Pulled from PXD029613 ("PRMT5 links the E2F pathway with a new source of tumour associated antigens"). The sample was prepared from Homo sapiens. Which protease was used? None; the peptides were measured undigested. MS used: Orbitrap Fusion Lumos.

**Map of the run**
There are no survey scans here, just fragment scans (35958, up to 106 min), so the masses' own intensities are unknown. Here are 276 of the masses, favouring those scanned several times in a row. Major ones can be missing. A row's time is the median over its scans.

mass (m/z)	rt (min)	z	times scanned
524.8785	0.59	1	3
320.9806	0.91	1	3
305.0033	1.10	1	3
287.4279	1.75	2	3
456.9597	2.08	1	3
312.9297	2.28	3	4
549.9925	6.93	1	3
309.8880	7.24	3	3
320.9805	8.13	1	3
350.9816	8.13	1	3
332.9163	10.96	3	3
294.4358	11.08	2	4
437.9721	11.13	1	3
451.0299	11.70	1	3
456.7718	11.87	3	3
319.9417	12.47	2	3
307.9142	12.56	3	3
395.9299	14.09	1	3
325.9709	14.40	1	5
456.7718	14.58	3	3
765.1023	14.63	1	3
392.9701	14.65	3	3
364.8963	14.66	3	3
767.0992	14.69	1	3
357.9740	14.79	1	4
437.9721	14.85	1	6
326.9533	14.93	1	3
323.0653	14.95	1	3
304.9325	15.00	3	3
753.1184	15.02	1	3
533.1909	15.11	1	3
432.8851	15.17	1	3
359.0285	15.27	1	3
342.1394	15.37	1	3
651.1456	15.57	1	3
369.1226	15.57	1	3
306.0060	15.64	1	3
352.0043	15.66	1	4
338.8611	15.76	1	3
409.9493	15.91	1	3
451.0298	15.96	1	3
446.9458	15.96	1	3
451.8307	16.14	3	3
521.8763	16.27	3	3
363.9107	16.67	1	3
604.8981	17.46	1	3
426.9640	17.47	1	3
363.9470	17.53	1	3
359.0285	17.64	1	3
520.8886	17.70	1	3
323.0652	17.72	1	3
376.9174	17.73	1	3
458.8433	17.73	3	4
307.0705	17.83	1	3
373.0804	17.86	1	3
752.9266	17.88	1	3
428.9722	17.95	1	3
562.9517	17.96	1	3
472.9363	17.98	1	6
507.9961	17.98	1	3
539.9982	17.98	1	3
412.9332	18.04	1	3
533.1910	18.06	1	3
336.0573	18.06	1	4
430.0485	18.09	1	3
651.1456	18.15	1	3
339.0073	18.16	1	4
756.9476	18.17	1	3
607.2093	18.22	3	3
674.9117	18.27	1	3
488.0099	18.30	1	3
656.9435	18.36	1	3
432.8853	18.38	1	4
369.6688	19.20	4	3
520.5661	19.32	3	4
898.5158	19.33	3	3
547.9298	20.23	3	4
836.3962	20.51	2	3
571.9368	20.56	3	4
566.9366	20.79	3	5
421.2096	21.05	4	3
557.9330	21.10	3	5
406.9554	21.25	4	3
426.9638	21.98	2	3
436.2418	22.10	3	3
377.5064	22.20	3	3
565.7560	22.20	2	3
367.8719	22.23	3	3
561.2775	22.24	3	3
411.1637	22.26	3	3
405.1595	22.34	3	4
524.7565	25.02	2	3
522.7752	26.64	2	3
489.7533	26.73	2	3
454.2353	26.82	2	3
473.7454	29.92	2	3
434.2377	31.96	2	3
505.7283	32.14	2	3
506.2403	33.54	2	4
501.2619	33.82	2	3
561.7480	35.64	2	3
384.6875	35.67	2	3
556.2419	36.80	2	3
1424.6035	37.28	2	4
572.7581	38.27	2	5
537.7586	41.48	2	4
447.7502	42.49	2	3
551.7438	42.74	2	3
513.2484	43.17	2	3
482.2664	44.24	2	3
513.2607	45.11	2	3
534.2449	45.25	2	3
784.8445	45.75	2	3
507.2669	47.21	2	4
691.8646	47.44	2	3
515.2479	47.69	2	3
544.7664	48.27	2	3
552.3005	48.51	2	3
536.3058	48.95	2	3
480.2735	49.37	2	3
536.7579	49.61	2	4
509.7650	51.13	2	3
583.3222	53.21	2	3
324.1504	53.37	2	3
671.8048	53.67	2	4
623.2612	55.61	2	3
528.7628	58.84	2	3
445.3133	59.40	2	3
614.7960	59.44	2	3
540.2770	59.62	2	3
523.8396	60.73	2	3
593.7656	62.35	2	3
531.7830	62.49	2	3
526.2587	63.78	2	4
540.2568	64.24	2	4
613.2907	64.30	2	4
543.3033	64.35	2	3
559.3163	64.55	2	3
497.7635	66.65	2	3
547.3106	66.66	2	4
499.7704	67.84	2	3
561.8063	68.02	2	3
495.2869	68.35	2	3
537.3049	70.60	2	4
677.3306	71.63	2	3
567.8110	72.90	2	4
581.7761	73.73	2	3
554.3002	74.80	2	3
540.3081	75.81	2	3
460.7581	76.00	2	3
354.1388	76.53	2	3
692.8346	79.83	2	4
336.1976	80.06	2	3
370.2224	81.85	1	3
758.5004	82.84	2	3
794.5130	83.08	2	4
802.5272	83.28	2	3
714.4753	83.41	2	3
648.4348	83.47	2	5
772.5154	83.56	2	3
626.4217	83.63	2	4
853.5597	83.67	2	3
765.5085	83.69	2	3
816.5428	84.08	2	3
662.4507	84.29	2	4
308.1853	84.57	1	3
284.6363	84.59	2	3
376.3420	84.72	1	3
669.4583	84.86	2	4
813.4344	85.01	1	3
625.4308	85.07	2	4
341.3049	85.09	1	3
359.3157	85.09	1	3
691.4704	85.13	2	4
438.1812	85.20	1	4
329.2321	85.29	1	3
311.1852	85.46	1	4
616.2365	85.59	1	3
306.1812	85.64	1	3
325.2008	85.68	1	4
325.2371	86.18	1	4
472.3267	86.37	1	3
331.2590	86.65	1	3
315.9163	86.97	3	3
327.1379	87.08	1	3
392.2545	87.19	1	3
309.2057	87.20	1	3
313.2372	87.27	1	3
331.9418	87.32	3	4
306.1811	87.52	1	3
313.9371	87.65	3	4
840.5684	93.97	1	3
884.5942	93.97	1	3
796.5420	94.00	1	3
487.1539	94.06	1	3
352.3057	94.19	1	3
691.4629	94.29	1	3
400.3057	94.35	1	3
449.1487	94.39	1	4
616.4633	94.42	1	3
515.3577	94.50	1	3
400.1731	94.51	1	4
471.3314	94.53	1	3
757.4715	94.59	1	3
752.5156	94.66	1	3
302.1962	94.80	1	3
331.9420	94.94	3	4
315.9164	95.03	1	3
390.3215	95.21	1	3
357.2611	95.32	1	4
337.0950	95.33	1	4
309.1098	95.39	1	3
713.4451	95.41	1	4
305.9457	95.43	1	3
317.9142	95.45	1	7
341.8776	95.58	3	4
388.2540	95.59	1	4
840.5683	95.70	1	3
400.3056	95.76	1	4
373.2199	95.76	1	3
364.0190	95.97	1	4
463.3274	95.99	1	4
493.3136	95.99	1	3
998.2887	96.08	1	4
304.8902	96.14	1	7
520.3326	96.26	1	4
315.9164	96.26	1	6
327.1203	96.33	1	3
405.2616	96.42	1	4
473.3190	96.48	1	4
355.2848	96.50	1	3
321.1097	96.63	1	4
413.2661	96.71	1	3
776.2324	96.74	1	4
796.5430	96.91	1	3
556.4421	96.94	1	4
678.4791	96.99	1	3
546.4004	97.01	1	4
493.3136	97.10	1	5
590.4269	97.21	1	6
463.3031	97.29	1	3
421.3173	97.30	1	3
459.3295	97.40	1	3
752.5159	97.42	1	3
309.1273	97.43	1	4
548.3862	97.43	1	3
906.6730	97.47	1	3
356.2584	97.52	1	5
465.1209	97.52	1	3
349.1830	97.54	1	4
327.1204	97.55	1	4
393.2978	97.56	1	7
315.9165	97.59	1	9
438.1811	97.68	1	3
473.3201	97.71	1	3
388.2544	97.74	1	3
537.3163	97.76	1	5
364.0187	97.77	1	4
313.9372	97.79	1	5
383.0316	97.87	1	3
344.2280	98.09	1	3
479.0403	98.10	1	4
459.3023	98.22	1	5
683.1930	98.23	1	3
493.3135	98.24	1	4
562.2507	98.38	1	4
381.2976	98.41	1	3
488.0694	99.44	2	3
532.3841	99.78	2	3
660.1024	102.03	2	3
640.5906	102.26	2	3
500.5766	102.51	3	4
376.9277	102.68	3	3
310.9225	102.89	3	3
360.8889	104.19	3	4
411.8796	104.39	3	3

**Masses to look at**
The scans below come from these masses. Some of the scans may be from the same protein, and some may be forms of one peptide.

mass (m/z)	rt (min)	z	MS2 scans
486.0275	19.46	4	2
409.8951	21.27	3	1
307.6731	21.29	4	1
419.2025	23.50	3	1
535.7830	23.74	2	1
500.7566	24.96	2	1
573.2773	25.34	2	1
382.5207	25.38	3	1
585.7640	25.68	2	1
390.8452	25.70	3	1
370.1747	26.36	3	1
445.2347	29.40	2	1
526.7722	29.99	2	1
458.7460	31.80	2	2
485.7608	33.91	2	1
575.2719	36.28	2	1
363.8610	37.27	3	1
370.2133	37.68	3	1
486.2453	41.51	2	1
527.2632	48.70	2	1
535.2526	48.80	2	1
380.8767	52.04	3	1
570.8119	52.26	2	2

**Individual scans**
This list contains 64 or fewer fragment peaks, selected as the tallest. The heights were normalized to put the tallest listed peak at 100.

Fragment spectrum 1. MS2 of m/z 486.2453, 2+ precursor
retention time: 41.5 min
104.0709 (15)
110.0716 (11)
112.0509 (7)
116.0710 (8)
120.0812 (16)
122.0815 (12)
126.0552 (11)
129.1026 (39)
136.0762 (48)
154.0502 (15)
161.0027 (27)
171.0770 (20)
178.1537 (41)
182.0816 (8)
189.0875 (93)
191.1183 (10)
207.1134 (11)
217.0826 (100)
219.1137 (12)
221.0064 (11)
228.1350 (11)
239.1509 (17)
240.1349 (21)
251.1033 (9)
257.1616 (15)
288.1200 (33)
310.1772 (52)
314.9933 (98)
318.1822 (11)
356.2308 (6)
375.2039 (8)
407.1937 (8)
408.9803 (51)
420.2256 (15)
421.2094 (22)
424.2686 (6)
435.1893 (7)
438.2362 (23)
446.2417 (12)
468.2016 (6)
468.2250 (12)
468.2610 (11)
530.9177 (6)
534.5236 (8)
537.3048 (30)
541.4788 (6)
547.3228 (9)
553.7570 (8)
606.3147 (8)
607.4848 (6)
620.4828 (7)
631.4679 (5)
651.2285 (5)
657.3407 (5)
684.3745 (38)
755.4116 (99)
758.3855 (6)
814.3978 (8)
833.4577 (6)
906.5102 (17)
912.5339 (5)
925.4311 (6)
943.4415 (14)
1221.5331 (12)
Proposed sequence: SEAFVQKY [confident]
Ions assigned: 182.08: y1+ +Y, 310.18: y2+ +K, 438.24: y3+ +Q, 537.30: y4+ +V, 684.37: y5+ +F, 755.41: y6+ +A, 217.08: b2+ +SE, 288.12: b3+ +A, 435.19: b4+ +F, 420.23: y3-H2O+, 421.21: y3-NH3+, 189.09: a2+, 407.19: a4+, 191.12: int AF-CO, 219.11: int AF, 228.14: int VQ, 257.16: int QK, 318.18: int AFV, 356.23: int VQK, 375.20: int FVQ, 446.24: int AFVQ, 120.08: imm. F, 136.08: imm. Y

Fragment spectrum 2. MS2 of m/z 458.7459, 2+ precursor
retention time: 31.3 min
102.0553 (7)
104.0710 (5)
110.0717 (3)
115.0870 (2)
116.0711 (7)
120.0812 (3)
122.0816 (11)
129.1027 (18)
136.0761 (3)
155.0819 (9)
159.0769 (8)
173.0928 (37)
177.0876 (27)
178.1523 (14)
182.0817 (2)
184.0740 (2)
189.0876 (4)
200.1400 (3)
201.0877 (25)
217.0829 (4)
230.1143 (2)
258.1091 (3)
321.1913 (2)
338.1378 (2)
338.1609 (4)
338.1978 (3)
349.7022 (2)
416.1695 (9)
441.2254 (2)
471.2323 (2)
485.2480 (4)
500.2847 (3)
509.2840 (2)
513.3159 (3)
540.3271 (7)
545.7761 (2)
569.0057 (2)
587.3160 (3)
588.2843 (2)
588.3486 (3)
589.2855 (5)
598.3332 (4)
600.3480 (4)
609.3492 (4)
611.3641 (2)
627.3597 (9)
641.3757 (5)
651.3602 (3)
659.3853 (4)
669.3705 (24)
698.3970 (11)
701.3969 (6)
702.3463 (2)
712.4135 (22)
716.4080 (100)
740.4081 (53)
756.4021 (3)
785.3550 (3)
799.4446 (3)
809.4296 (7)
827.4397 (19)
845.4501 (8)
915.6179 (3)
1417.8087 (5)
Proposed sequence: AEGARIAASA [confident]
Ions assigned: 177.09: y2+ +SA, 588.35: y6+, 659.39: y7+ +A, 716.41: y8+ +G, 845.45: y9+ +E, 201.09: b2+ +AE, 258.11: b3+ +G, 485.25: b5+ +AR, 598.33: b6+ +I, 669.37: b7+ +A, 740.41: b8+ +A, 827.44: b9+ +S, 159.08: y2-H2O+, 641.38: y7-H2O+, 321.19: y7-H2O++, 698.40: y8-H2O+, 349.70: y8-H2O++, 651.36: b7-H2O+, 809.43: b9-H2O+, 173.09: a2+, 230.11: a3+, 712.41: a8+, 799.44: a9+, 102.06: imm. E

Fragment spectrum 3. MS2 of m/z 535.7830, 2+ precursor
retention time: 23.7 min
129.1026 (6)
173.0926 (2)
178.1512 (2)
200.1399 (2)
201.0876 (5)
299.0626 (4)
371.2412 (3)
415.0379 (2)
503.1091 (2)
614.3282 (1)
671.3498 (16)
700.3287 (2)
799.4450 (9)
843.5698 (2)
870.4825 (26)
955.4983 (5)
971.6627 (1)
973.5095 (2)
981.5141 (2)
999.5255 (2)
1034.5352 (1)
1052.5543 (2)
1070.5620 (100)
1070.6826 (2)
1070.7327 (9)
Proposed sequence: AEAKGNEVRP [confident]
Ions assigned: 371.24: y3+ +VRP, 614.33: y5+ +NE, 671.35: y6+ +G, 799.45: y7+ +K, 870.48: y8+ +A, 999.53: y9+ +E, 201.09: b2+ +AE, 700.33: b7+, 955.50: b9+ +VR, 981.51: y9-H2O+, 173.09: a2+, 1070.56: precursor+

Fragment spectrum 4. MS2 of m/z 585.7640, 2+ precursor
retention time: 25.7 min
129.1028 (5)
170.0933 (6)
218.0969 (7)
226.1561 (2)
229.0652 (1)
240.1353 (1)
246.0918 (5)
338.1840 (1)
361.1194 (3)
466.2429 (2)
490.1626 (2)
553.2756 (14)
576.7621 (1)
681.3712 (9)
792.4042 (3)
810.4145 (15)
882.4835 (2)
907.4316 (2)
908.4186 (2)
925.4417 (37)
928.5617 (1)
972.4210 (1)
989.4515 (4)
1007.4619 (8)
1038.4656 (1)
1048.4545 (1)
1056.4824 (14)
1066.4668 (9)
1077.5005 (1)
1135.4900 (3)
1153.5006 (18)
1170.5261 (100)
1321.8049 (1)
Proposed sequence: NMDEKSQRY [confident]
Ions assigned: 338.18: y2+ +RY, 466.24: y3+ +Q, 553.28: y4+ +S, 681.37: y5+ +K, 810.41: y6+ +E, 925.44: y7+ +D, 1056.48: y8+ +M, 246.09: b2+ +NM, 361.12: b3+ +D, 490.16: b4+ +E, 989.45: b8+, 792.40: y6-H2O+, 907.43: y7-H2O+, 908.42: y7-NH3+, 1038.47: y8-H2O+, 229.07: b2-NH3+, 972.42: b8-NH3+, 218.10: a2+, 576.76: precursor-H2O++, 1170.53: precursor+

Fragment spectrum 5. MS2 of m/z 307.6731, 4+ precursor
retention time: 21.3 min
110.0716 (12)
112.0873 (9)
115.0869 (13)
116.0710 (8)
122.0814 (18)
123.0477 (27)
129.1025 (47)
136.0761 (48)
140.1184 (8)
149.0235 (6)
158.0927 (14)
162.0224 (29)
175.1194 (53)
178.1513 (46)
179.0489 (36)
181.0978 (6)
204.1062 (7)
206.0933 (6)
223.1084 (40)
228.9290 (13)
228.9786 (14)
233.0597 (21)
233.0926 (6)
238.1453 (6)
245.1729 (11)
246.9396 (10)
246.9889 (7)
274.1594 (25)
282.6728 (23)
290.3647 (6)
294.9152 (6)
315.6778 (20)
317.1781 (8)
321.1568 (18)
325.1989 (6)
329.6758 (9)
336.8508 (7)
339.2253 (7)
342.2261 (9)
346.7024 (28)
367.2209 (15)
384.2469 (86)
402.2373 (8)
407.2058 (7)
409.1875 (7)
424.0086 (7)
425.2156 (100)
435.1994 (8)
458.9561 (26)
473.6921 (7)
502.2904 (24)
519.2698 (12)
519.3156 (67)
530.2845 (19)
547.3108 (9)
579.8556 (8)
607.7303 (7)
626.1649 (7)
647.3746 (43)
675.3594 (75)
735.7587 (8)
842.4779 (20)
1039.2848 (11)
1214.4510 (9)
Proposed sequence: RARYQKSYR [confident]
Ions assigned: 175.12: y1+ +R, 425.22: y3+ +SY, 384.25: b3+ +RAR, 547.31: b4+ +Y, 274.16: b4++, 402.24: b6++ +QK, 158.09: y1-NH3+, 321.16: y2-NH3+, 407.21: y3-H2O+, 204.11: y3-H2O++, 367.22: b3-NH3+, 530.28: b4-NH3+, 329.68: b5-NH3++, 519.32: a4+, 519.27: int ARYQ, 112.09: imm. R-NH3, 136.08: imm. Y

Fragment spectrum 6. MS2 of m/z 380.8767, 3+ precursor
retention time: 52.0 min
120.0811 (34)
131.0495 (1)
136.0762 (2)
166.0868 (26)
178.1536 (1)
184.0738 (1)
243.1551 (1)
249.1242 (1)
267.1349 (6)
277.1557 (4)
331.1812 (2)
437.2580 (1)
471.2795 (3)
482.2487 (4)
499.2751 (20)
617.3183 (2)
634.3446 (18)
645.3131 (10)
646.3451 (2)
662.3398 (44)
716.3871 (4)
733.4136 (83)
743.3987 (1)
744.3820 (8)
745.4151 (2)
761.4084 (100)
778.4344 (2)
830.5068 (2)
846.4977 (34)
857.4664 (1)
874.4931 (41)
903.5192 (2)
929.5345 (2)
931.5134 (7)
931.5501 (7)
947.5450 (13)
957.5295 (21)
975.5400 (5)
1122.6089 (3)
Proposed sequence: RRGEYVLTF [confident]
Ions assigned: 166.09: y1+ +F, 267.13: y2+ +T, 499.28: b4+, 662.34: b5+ +Y, 761.41: b6+ +V, 874.49: b7+ +L, 975.54: b8+ +T, 249.12: y2-H2O+, 482.25: b4-NH3+, 645.31: b5-NH3+, 743.40: b6-H2O+, 744.38: b6-NH3+, 857.47: b7-NH3+, 957.53: b8-H2O+, 471.28: a4+, 634.34: a5+, 733.41: a6+, 846.50: a7+, 947.55: a8+, 120.08: imm. F, 136.08: imm. Y

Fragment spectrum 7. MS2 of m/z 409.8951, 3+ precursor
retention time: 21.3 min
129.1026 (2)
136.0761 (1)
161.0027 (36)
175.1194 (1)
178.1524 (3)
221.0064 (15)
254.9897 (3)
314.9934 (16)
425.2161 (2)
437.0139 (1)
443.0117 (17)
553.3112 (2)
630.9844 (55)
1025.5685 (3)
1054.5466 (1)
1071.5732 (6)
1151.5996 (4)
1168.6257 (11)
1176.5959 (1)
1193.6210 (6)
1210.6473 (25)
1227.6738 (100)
Proposed sequence: RARYQKSYR [fairly confident]
Ions assigned: 175.12: y1+ +R, 425.22: y3+ +SY, 553.31: y4+ +K, 1071.57: y8+, 1054.55: y8-NH3+, 1227.67: precursor+, 136.08: imm. Y

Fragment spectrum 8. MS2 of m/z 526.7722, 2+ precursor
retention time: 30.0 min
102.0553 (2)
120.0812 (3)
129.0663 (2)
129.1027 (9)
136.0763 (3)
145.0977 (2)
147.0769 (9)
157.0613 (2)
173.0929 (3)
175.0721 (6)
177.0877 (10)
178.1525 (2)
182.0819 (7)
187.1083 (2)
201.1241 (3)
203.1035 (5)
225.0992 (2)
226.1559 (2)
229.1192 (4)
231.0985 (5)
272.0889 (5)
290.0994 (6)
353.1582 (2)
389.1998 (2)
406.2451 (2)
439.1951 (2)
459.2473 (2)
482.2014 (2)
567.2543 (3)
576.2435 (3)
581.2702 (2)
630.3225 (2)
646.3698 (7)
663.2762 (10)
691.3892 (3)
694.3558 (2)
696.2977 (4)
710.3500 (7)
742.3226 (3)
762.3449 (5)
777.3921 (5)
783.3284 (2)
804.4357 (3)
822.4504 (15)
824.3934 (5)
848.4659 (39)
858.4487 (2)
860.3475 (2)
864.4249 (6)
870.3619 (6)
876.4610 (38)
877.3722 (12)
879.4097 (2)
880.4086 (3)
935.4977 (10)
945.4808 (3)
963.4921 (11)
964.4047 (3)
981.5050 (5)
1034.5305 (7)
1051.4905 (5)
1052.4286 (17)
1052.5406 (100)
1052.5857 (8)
Proposed sequence: TEKRDFVSA [confident]
Ions assigned: 177.09: y2+ +SA, 694.36: y6+, 822.45: y7+ +K, 231.10: b2+ +TE, 630.32: b5+ +KRD, 777.39: b6+ +F, 389.20: b6++, 876.46: b7+ +V, 963.49: b8+ +S, 804.44: y7-H2O+, 858.45: b7-H2O+, 945.48: b8-H2O+, 203.10: a2+, 848.47: a7+, 935.50: a8+, 1052.54: precursor+, 102.06: imm. E, 120.08: imm. F
Probably mixed in: SSDVSHQEY, charge 2, m/z 526.22; its peaks: 175.07: b2+, 182.08: y1+, 290.10: b3+, 576.24: y4+, 663.28: y5+, 762.34: y6+, 870.36: b8+, 877.37: y7+, 964.40: y8+

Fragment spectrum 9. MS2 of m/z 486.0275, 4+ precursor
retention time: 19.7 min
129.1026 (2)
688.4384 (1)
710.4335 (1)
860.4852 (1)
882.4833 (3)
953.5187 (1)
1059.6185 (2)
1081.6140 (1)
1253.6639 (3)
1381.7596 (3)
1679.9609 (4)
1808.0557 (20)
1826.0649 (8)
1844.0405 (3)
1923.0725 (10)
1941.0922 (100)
Proposed sequence: PKRKAEGDAKGDKAKVKD [confident]
Ions assigned: 688.44: y6+, 860.49: y8+ +GD, 1059.62: y10+ +AK, 1844.04: y17+, 710.43: b6+, 882.48: b8+ +GD, 953.52: b9+ +A, 1081.61: b10+ +K, 1253.66: b12+ +GD, 1381.76: b13+ +K, 1679.96: b16+ +AKV, 1808.06: b17+ +K, 1941.09: precursor+

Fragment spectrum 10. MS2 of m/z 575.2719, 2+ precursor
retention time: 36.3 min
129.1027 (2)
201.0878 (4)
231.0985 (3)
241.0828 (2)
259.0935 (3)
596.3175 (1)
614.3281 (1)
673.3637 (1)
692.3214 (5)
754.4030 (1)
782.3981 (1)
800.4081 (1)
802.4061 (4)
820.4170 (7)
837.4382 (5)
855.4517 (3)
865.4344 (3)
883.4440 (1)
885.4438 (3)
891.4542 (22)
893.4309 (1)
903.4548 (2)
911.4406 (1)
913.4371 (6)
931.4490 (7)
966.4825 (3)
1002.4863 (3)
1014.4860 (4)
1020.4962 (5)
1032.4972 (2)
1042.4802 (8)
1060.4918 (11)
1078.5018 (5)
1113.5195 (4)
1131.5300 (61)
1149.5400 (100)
Proposed sequence: EEAKRWMEA [confident]
Ions assigned: 692.32: y5+, 820.42: y6+ +K, 891.45: y7+ +A, 1020.50: y8+ +E, 259.09: b2+ +EE, 614.33: b5+ +AKR, 800.41: b6+ +W, 931.45: b7+ +M, 1060.49: b8+ +E, 201.09: y2-H2O+, 802.41: y6-H2O+, 1002.49: y8-H2O+, 241.08: b2-H2O+, 596.32: b5-H2O+, 782.40: b6-H2O+, 913.44: b7-H2O+, 1042.48: b8-H2O+, 231.10: a2+, 903.45: a7+, 1032.50: a8+, 1149.54: precursor+

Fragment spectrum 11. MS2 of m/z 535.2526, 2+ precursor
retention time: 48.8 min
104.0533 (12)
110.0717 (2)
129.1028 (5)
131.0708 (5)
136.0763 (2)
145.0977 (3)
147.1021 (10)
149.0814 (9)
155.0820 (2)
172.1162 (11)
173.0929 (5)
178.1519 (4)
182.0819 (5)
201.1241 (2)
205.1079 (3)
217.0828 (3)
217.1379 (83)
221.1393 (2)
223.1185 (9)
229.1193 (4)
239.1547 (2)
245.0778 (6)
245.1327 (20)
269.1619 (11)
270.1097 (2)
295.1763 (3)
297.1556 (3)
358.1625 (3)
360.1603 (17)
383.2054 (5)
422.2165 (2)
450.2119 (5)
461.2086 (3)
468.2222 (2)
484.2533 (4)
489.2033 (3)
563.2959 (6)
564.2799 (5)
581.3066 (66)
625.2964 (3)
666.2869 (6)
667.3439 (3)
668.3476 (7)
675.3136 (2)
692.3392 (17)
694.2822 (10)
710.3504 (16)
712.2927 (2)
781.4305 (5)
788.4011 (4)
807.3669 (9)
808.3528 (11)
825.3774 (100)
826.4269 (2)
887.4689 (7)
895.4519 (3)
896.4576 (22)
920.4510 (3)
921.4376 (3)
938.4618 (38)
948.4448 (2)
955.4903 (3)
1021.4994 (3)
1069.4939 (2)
Proposed sequence: MLDEPTNHL [confident]
Ions assigned: 269.16: y2+ +HL, 383.21: y3+ +N, 484.25: y4+ +T, 581.31: y5+ +P, 710.35: y6+ +E, 825.38: y7+ +D, 938.46: y8+ +L, 245.13: b2+ +ML, 360.16: b3+ +D, 489.20: b4+ +E, 563.30: y5-H2O+, 564.28: y5-NH3+, 692.34: y6-H2O+, 807.37: y7-H2O+, 808.35: y7-NH3+, 920.45: y8-H2O+, 921.44: y8-NH3+, 217.14: a2+, 461.21: a4+, 201.12: int LD-CO, 217.08: int DE-CO, 229.12: int LD, 245.08: int DE, 358.16: int LDE, 450.21: int PTNH, 104.05: imm. M, 110.07: imm. H

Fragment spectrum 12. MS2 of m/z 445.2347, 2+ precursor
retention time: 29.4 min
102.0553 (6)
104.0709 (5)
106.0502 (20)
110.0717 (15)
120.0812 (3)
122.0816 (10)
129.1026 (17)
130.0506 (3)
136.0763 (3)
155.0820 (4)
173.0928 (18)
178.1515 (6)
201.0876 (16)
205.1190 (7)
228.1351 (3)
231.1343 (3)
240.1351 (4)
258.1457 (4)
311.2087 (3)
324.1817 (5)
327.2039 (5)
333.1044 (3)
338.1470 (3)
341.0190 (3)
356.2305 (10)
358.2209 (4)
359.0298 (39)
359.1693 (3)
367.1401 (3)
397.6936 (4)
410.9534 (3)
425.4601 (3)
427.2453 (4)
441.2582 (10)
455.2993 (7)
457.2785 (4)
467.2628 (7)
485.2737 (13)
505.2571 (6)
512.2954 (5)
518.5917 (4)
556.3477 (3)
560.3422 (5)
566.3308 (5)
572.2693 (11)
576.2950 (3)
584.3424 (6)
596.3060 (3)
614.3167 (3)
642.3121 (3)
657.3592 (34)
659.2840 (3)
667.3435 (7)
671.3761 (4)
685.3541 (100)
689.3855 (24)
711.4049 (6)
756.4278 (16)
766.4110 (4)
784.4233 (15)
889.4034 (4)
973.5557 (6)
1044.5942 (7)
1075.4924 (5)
Proposed sequence: AEEKGGLVS [confident]
Ions assigned: 106.05: y1+ +S, 205.12: y2+ +V, 560.34: y6+, 689.39: y7+ +E, 201.09: b2+ +AE, 572.27: b6+, 685.35: b7+ +L, 784.42: b8+ +V, 671.38: y7-H2O+, 667.34: b7-H2O+, 766.41: b8-H2O+, 173.09: a2+, 657.36: a7+, 756.43: a8+, 228.14: int GGL, 240.14: int EK-H2O, 258.15: int EK, 327.20: int GGLV, 356.23: int KGGL, 102.06: imm. E

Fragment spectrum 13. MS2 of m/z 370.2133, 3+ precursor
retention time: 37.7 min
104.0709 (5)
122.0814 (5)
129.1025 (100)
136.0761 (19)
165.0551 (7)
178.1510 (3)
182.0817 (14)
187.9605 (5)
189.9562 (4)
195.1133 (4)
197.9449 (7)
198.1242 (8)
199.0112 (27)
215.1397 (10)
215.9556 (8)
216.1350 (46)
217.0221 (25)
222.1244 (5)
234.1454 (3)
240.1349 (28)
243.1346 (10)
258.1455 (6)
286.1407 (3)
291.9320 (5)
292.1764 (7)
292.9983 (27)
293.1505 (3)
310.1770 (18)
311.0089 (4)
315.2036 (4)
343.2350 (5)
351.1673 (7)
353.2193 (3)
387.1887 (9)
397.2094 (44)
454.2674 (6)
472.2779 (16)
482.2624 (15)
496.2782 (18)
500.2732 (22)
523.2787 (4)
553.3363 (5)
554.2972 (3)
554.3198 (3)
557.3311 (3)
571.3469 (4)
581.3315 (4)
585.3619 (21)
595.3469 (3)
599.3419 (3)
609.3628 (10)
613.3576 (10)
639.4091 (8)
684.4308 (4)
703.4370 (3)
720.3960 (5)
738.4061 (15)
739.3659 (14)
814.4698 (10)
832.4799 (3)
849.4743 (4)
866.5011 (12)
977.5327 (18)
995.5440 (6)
Proposed sequence: LEKELVSKY [confident]
Ions assigned: 182.08: y1+ +Y, 310.18: y2+ +K, 397.21: y3+ +S, 496.28: y4+ +V, 609.36: y5+ +L, 738.41: y6+ +E, 866.50: y7+ +K, 995.54: y8+ +E, 243.13: b2+ +LE, 500.27: b4+ +KE, 613.36: b5+ +L, 293.15: y2-NH3+, 720.40: y6-H2O+, 849.47: y7-NH3+, 977.53: y8-H2O+, 353.22: b3-H2O+, 482.26: b4-H2O+, 595.35: b5-H2O+, 215.14: a2+, 343.24: a3+, 472.28: a4+, 585.36: a5+, 315.20: int VSK, 387.19: int EKE, 136.08: imm. Y

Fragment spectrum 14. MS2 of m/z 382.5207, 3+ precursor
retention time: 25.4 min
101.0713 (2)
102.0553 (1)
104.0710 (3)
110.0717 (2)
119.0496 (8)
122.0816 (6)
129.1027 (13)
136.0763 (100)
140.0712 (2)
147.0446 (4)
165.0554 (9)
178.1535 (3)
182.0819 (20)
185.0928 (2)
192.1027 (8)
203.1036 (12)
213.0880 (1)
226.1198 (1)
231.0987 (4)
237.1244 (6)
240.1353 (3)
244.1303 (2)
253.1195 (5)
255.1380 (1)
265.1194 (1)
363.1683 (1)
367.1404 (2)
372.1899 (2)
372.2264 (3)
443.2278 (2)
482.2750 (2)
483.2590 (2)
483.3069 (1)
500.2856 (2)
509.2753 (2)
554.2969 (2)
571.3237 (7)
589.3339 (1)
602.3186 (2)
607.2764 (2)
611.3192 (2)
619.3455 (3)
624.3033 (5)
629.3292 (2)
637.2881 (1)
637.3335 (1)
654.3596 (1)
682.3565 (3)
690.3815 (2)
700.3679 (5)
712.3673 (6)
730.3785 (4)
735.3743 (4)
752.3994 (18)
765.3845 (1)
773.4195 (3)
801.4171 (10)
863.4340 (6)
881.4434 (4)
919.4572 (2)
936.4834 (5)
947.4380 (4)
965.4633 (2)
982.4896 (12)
Proposed sequence: YTEKDKQAY [confident]
Ions assigned: 182.08: y1+ +Y, 253.12: y2+ +A, 509.28: y4+ +KQ, 255.14: y4++, 624.30: y5+ +D, 752.40: y6+ +K, 881.44: y7+ +E, 982.49: y8+ +T, 265.12: b2+ +YT, 637.29: b5+ +EKD, 765.38: b6+ +K, 363.17: y3-H2O+, 607.28: y5-NH3+, 735.37: y6-NH3+, 863.43: y7-H2O+, 965.46: y8-NH3+, 237.12: a2+, 203.10: int TE-CO, 213.09: int TE-H2O, 231.10: int TE, 244.13: int KD, 372.19: int DKQ, 372.23: int KDK, 443.23: int DKQA, 500.29: int KDKQ, 101.07: imm. Q, 102.06: imm. E, 136.08: imm. Y

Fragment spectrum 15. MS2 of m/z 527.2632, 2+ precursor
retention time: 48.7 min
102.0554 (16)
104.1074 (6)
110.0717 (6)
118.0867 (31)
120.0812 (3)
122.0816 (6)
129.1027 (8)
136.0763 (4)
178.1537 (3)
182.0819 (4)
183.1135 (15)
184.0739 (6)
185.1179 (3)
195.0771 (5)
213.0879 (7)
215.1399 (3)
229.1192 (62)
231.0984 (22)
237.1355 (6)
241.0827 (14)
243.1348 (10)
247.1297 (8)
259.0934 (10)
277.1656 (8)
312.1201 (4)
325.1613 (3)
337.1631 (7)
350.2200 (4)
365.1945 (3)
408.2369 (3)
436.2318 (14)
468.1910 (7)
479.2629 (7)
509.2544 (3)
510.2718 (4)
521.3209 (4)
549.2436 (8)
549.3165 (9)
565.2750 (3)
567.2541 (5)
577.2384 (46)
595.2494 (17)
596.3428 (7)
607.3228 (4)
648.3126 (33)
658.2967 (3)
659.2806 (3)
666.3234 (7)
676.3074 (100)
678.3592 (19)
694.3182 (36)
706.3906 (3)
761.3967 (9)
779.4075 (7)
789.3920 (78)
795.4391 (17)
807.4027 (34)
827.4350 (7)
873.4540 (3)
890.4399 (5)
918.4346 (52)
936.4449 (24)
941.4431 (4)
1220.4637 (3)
Proposed sequence: EEAQHVLEV [confident]
Ions assigned: 118.09: y1+ +V, 247.13: y2+ +E, 596.34: y5+ +HVL, 795.44: y7+ +AQ, 259.09: b2+ +EE, 595.25: b5+ +AQH, 694.32: b6+ +V, 807.40: b7+ +L, 936.44: b8+ +E, 229.12: y2-H2O+, 706.39: y6-H2O+, 241.08: b2-H2O+, 312.12: b3-H2O+, 577.24: b5-H2O+, 676.31: b6-H2O+, 789.39: b7-H2O+, 918.43: b8-H2O+, 102.06: a1+, 231.10: a2+, 567.25: a5+, 666.32: a6+, 779.41: a7+, 215.14: int LE-CO, 237.14: int HV, 243.13: int LE, 337.16: int AQH, 350.22: int HVL, 365.19: int QHV, 436.23: int AQHV, 479.26: int HVLE, 110.07: imm. H

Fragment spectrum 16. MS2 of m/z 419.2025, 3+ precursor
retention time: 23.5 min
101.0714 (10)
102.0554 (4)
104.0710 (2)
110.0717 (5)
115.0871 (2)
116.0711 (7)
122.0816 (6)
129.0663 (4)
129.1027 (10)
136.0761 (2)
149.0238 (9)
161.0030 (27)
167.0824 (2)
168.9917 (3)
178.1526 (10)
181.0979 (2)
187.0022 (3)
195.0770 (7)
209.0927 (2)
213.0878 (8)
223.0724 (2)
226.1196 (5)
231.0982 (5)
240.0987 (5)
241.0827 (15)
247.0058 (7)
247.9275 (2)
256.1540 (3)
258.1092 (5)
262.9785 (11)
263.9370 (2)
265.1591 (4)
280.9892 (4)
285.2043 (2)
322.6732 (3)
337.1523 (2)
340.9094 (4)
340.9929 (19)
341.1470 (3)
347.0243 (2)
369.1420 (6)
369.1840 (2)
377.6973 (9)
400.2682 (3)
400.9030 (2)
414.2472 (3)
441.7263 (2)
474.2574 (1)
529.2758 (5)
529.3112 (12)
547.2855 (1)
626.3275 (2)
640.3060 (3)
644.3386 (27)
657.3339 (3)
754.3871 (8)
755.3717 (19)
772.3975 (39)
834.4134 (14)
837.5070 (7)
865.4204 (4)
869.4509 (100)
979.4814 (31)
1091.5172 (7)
Proposed sequence: EEQPQDERKP [confident]
Ions assigned: 116.07: y1+ +P, 400.27: y3+ +RK, 529.31: y4+ +E, 265.16: y4++, 644.34: y5+ +D, 322.67: y5++, 772.40: y6+ +Q, 869.45: y7+ +P, 256.15: y4-H2O++, 626.33: y5-H2O+, 754.39: y6-H2O+, 755.37: y6-NH3+, 377.70: y6-H2O++, 241.08: b2-H2O+, 369.14: b3-H2O+, 102.06: a1+, 231.10: a2+, 226.12: int QP, 240.10: int EQ-H2O, 258.11: int EQ, 285.20: int RK, 341.15: int PQD, 414.25: int ERK, 529.28: int DERK, 101.07: imm. Q

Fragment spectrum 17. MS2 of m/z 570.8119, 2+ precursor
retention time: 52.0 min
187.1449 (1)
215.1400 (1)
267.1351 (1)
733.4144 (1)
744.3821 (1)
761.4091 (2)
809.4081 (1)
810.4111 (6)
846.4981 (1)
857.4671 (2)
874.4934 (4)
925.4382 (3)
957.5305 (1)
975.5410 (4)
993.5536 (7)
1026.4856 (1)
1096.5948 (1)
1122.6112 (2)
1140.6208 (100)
The same neutral mass as scan 6, in a different charge state and at about the same time. Recurring here: scan 6's b6+, b7+, b8+ and y2+.
Proposed sequence: RRGEYVLTF [fairly confident]
Ions assigned: 267.14: y2+ +TF, 761.41: b6+, 874.49: b7+ +L, 975.54: b8+ +T, 810.41: y7-H2O+, 744.38: b6-NH3+, 857.47: b7-NH3+, 957.53: b8-H2O+, 733.41: a6+, 846.50: a7+, 1140.62: precursor+

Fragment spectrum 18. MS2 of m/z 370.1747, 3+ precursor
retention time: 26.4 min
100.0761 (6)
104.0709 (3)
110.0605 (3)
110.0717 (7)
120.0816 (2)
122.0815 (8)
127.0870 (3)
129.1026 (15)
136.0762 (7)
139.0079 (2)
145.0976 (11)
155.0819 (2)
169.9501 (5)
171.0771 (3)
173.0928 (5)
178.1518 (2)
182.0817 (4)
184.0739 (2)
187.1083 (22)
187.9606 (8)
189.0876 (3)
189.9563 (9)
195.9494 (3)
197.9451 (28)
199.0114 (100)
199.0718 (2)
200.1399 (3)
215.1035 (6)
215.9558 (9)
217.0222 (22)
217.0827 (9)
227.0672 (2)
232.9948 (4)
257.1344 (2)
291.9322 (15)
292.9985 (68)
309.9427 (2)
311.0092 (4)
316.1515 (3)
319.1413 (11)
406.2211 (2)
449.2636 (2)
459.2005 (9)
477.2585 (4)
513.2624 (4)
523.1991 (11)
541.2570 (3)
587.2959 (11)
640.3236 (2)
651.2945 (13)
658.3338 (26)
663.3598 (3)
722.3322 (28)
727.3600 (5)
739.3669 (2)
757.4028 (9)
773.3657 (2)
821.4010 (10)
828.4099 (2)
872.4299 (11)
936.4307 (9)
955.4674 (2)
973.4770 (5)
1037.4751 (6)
Proposed sequence: ATDVAKGM[+15.9949]HY [confident]
Ions assigned: 182.08: y1+ +Y, 319.14: y2+ +H, 523.20: y4+ +GM[+15.9949], 651.29: y5+ +K, 722.33: y6+ +A, 821.40: y7+ +V, 936.43: y8+ +D, 1037.48: y9+ +T, 173.09: b2+ +AT, 459.20: y4-CH4SO+, 587.30: y5-CH4SO+, 658.33: y6-CH4SO+, 757.40: y7-CH4SO+, 872.43: y8-CH4SO+, 973.48: y9-CH4SO+, 155.08: b2-H2O+, 145.10: a2+, 316.15: int TDV, 110.07: imm. H, 136.08: imm. Y

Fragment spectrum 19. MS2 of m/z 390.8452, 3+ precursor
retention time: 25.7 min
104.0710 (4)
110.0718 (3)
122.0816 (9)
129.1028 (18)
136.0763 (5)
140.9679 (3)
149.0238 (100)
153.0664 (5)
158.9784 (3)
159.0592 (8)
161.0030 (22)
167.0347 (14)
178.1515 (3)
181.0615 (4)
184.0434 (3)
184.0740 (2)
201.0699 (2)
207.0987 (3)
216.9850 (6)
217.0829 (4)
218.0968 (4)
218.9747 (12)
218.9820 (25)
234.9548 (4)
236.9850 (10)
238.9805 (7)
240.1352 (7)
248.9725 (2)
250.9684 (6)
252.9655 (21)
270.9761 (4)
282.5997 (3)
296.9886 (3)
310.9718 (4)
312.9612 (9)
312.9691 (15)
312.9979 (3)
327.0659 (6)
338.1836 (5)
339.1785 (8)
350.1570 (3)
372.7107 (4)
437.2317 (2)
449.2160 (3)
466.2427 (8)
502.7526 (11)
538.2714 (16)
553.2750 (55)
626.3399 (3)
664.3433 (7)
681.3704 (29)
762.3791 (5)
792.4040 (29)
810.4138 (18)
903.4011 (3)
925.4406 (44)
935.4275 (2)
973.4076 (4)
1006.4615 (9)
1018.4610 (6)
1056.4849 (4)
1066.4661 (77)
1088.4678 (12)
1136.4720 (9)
The same neutral mass as scan 4, at another charge and at about the same time. Recurring here: that scan's y2+, y3+, y4+, y5+, y6+, y7+ and y8+.
Proposed sequence: NMDEKSQRY [confident]
Ions assigned: 338.18: y2+ +RY, 466.24: y3+ +Q, 553.28: y4+ +S, 681.37: y5+ +K, 810.41: y6+ +E, 925.44: y7+ +D, 1056.48: y8+ +M, 449.22: y3-NH3+, 664.34: y5-NH3+, 792.40: y6-H2O+, 218.10: a2+, 136.08: imm. Y

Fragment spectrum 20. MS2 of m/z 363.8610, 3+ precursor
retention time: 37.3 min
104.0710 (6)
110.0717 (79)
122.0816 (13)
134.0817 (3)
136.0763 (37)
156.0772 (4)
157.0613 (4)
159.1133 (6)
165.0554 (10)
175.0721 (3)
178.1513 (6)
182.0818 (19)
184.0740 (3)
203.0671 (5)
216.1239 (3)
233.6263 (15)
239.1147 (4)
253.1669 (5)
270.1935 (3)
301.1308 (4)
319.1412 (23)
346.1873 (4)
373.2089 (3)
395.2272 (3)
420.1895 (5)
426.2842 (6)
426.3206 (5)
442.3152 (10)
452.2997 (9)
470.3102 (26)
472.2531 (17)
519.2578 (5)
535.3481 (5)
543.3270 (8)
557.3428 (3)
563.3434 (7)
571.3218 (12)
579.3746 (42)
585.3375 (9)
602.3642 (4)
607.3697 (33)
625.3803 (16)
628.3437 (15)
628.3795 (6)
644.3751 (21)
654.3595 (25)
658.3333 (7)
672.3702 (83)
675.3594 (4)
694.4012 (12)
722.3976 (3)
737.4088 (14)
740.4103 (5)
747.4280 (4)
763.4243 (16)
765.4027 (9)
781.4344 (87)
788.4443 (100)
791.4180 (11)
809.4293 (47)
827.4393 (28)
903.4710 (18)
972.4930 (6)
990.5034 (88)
Proposed sequence: VSDLRVTHY [confident]
Ions assigned: 182.08: y1+ +Y, 319.14: y2+ +H, 420.19: y3+ +T, 519.26: y4+ +V, 675.36: y5+ +R, 788.44: y6+ +L, 903.47: y7+ +D, 990.50: y8+ +S, 571.32: b5+, 301.13: y2-H2O+, 658.33: y5-NH3+, 972.49: y8-H2O+, 159.11: a2+, 543.33: a5+, 470.31: int LRVT, 472.25: int SDLR, 110.07: imm. H, 136.08: imm. Y

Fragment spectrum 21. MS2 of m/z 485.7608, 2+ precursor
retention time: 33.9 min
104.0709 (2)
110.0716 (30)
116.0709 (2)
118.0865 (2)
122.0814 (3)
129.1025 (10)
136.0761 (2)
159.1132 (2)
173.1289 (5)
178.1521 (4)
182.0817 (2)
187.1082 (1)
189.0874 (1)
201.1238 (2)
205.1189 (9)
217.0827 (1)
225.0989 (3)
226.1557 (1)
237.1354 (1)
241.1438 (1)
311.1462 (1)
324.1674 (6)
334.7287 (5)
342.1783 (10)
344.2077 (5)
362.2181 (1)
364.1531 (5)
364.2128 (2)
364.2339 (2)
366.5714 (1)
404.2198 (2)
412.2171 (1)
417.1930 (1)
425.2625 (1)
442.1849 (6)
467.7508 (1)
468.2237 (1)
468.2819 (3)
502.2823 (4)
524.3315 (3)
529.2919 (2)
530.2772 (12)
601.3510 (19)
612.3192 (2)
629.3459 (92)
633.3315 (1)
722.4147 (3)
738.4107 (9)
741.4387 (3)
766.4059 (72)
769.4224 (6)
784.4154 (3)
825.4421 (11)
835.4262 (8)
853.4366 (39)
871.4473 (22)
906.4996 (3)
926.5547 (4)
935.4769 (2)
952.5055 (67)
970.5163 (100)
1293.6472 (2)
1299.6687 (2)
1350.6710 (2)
Proposed sequence: REMIVHSV [confident]
Ions assigned: 118.09: y1+ +V, 205.12: y2+ +S, 342.18: y3+ +H, 417.19: b3+ +REM, 530.28: b4+ +I, 629.35: b5+ +V, 766.41: b6+ +H, 853.44: b7+ +S, 187.11: y2-H2O+, 324.17: y3-H2O+, 612.32: b5-NH3+, 835.43: b7-H2O+, 502.28: a4+, 601.35: a5+, 738.41: a6+, 825.44: a7+, 970.52: precursor+, 225.10: int HS, 237.14: int VH, 110.07: imm. H

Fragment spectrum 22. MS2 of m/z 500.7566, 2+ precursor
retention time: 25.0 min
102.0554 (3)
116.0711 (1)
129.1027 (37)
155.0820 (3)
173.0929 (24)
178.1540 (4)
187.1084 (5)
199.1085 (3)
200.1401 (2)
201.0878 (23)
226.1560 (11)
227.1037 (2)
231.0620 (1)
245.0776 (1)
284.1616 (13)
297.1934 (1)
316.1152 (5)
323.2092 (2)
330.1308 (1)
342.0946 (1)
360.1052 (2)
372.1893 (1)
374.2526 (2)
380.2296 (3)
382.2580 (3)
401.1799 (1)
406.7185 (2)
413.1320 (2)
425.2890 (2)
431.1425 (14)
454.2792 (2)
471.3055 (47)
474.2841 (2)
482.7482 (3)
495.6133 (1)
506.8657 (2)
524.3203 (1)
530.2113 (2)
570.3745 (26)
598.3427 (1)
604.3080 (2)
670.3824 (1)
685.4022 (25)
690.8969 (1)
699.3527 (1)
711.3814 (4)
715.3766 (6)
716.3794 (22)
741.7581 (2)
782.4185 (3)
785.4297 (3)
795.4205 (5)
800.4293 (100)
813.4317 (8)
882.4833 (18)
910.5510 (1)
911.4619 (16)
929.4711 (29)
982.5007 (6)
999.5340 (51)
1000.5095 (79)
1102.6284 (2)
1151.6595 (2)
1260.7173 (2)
Proposed sequence: AEDDVPRKA [confident]
Ions assigned: 374.25: y3+ +RKA, 471.31: y4+ +P, 570.37: y5+ +V, 685.40: y6+ +D, 800.43: y7+ +D, 929.47: y8+ +E, 201.09: b2+ +AE, 316.12: b3+ +D, 431.14: b4+ +D, 530.21: b5+ +V, 911.46: b8+ +PRK, 200.14: y2-H2O+, 454.28: y4-NH3+, 782.42: y7-H2O+, 413.13: b4-H2O+, 173.09: a2+, 1000.51: precursor+, 231.06: int DD, 245.08: int ED, 330.13: int DDV, 342.09: int EDD-H2O, 360.11: int EDD, 382.26: int PRK, 102.06: imm. E

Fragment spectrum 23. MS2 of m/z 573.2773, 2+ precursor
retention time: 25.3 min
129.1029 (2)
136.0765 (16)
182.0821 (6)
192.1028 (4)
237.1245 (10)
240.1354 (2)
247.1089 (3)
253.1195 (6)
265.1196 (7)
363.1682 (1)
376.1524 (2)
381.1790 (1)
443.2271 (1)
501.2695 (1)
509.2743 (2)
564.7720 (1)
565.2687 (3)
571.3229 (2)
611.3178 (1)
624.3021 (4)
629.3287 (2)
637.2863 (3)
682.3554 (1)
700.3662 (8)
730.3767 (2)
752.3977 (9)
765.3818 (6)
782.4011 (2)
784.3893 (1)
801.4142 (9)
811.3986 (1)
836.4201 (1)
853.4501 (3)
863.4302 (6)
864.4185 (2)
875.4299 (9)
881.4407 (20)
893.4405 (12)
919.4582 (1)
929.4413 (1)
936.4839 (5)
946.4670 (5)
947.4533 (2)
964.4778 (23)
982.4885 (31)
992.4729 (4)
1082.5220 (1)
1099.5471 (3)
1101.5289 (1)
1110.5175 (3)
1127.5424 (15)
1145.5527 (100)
The same neutral mass as scan 14, at another charge and at about the same time. The peaks in common include that scan's b6+, y1+, y2+, y4+, y5+, y6+, y7+ and y8+.
Proposed sequence: YTEKDKQAY [confident]
Ions assigned: 182.08: y1+ +Y, 253.12: y2+ +A, 381.18: y3+ +Q, 509.27: y4+ +K, 624.30: y5+ +D, 752.40: y6+ +K, 881.44: y7+ +E, 982.49: y8+ +T, 265.12: b2+ +YT, 637.29: b5+ +EKD, 765.38: b6+ +K, 893.44: b7+ +Q, 964.48: b8+ +A, 363.17: y3-H2O+, 863.43: y7-H2O+, 864.42: y7-NH3+, 247.11: b2-H2O+, 376.15: b3-H2O+, 875.43: b7-H2O+, 946.47: b8-H2O+, 947.45: b8-NH3+, 237.12: a2+, 936.48: a8+, 564.77: precursor-NH3++, 1145.55: precursor+, 443.23: int DKQA, 501.27: int EKDK, 136.08: imm. Y

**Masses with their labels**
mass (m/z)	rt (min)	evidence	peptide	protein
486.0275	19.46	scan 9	PKRKAEGDAKGDKAKVKD	HMGN2
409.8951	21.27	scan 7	RARYQKSYR	RPS16
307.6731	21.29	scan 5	RARYQKSYR	RPS16
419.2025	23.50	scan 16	EEQPQDERKP	TCEAL4
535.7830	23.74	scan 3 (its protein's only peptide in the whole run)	AEAKGNEVRP	XBP1 (rests on one peptide)
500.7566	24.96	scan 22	AEDDVPRKA	TCEAL4
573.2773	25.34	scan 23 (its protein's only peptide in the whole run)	YTEKDKQAY	UPP1 (rests on one peptide)
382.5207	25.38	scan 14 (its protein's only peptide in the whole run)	YTEKDKQAY	UPP1 (rests on one peptide)
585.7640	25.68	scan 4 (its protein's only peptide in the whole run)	NMDEKSQRY	KCNJ12 (or a close relative) (rests on one peptide)
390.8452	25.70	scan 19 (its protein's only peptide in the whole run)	NMDEKSQRY	KCNJ12 (or a close relative) (rests on one peptide)
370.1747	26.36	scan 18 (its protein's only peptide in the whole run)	ATDVAKGM[+15.9949]HY	MAP3K20 (rests on one peptide)
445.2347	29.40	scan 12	AEEKGGLVS	SAP30BP
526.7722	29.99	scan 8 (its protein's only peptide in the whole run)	TEKRDFVSA	CLCN7 (rests on one peptide)
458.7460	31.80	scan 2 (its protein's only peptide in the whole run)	AEGARIAASA	LAMA5 (rests on one peptide)
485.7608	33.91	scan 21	REMIVHSV	STIL
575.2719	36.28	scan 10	EEAKRWMEA	IQGAP1 (or a close relative)
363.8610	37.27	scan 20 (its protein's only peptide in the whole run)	VSDLRVTHY	PIK3C2B (rests on one peptide)
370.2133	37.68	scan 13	LEKELVSKY	NUP188
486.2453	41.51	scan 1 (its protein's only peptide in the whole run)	SEAFVQKY	SCP2 (rests on one peptide)
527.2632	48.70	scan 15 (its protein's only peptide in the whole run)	EEAQHVLEV	MLPH (rests on one peptide)
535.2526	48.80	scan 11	MLDEPTNHL	ABCF1
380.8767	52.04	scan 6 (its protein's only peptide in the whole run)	RRGEYVLTF	SH2B1 (or a close relative) (rests on one peptide)
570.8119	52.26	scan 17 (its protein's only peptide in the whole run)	RRGEYVLTF	SH2B1 (or a close relative) (rests on one peptide)

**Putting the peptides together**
- Scans 16 and 22: 2 peptides of Transcription elongation factor A protein-like 4 (TCEAL4, Q96EI5). These scans cover residues 21-30 and 118-126 of its 215 residues.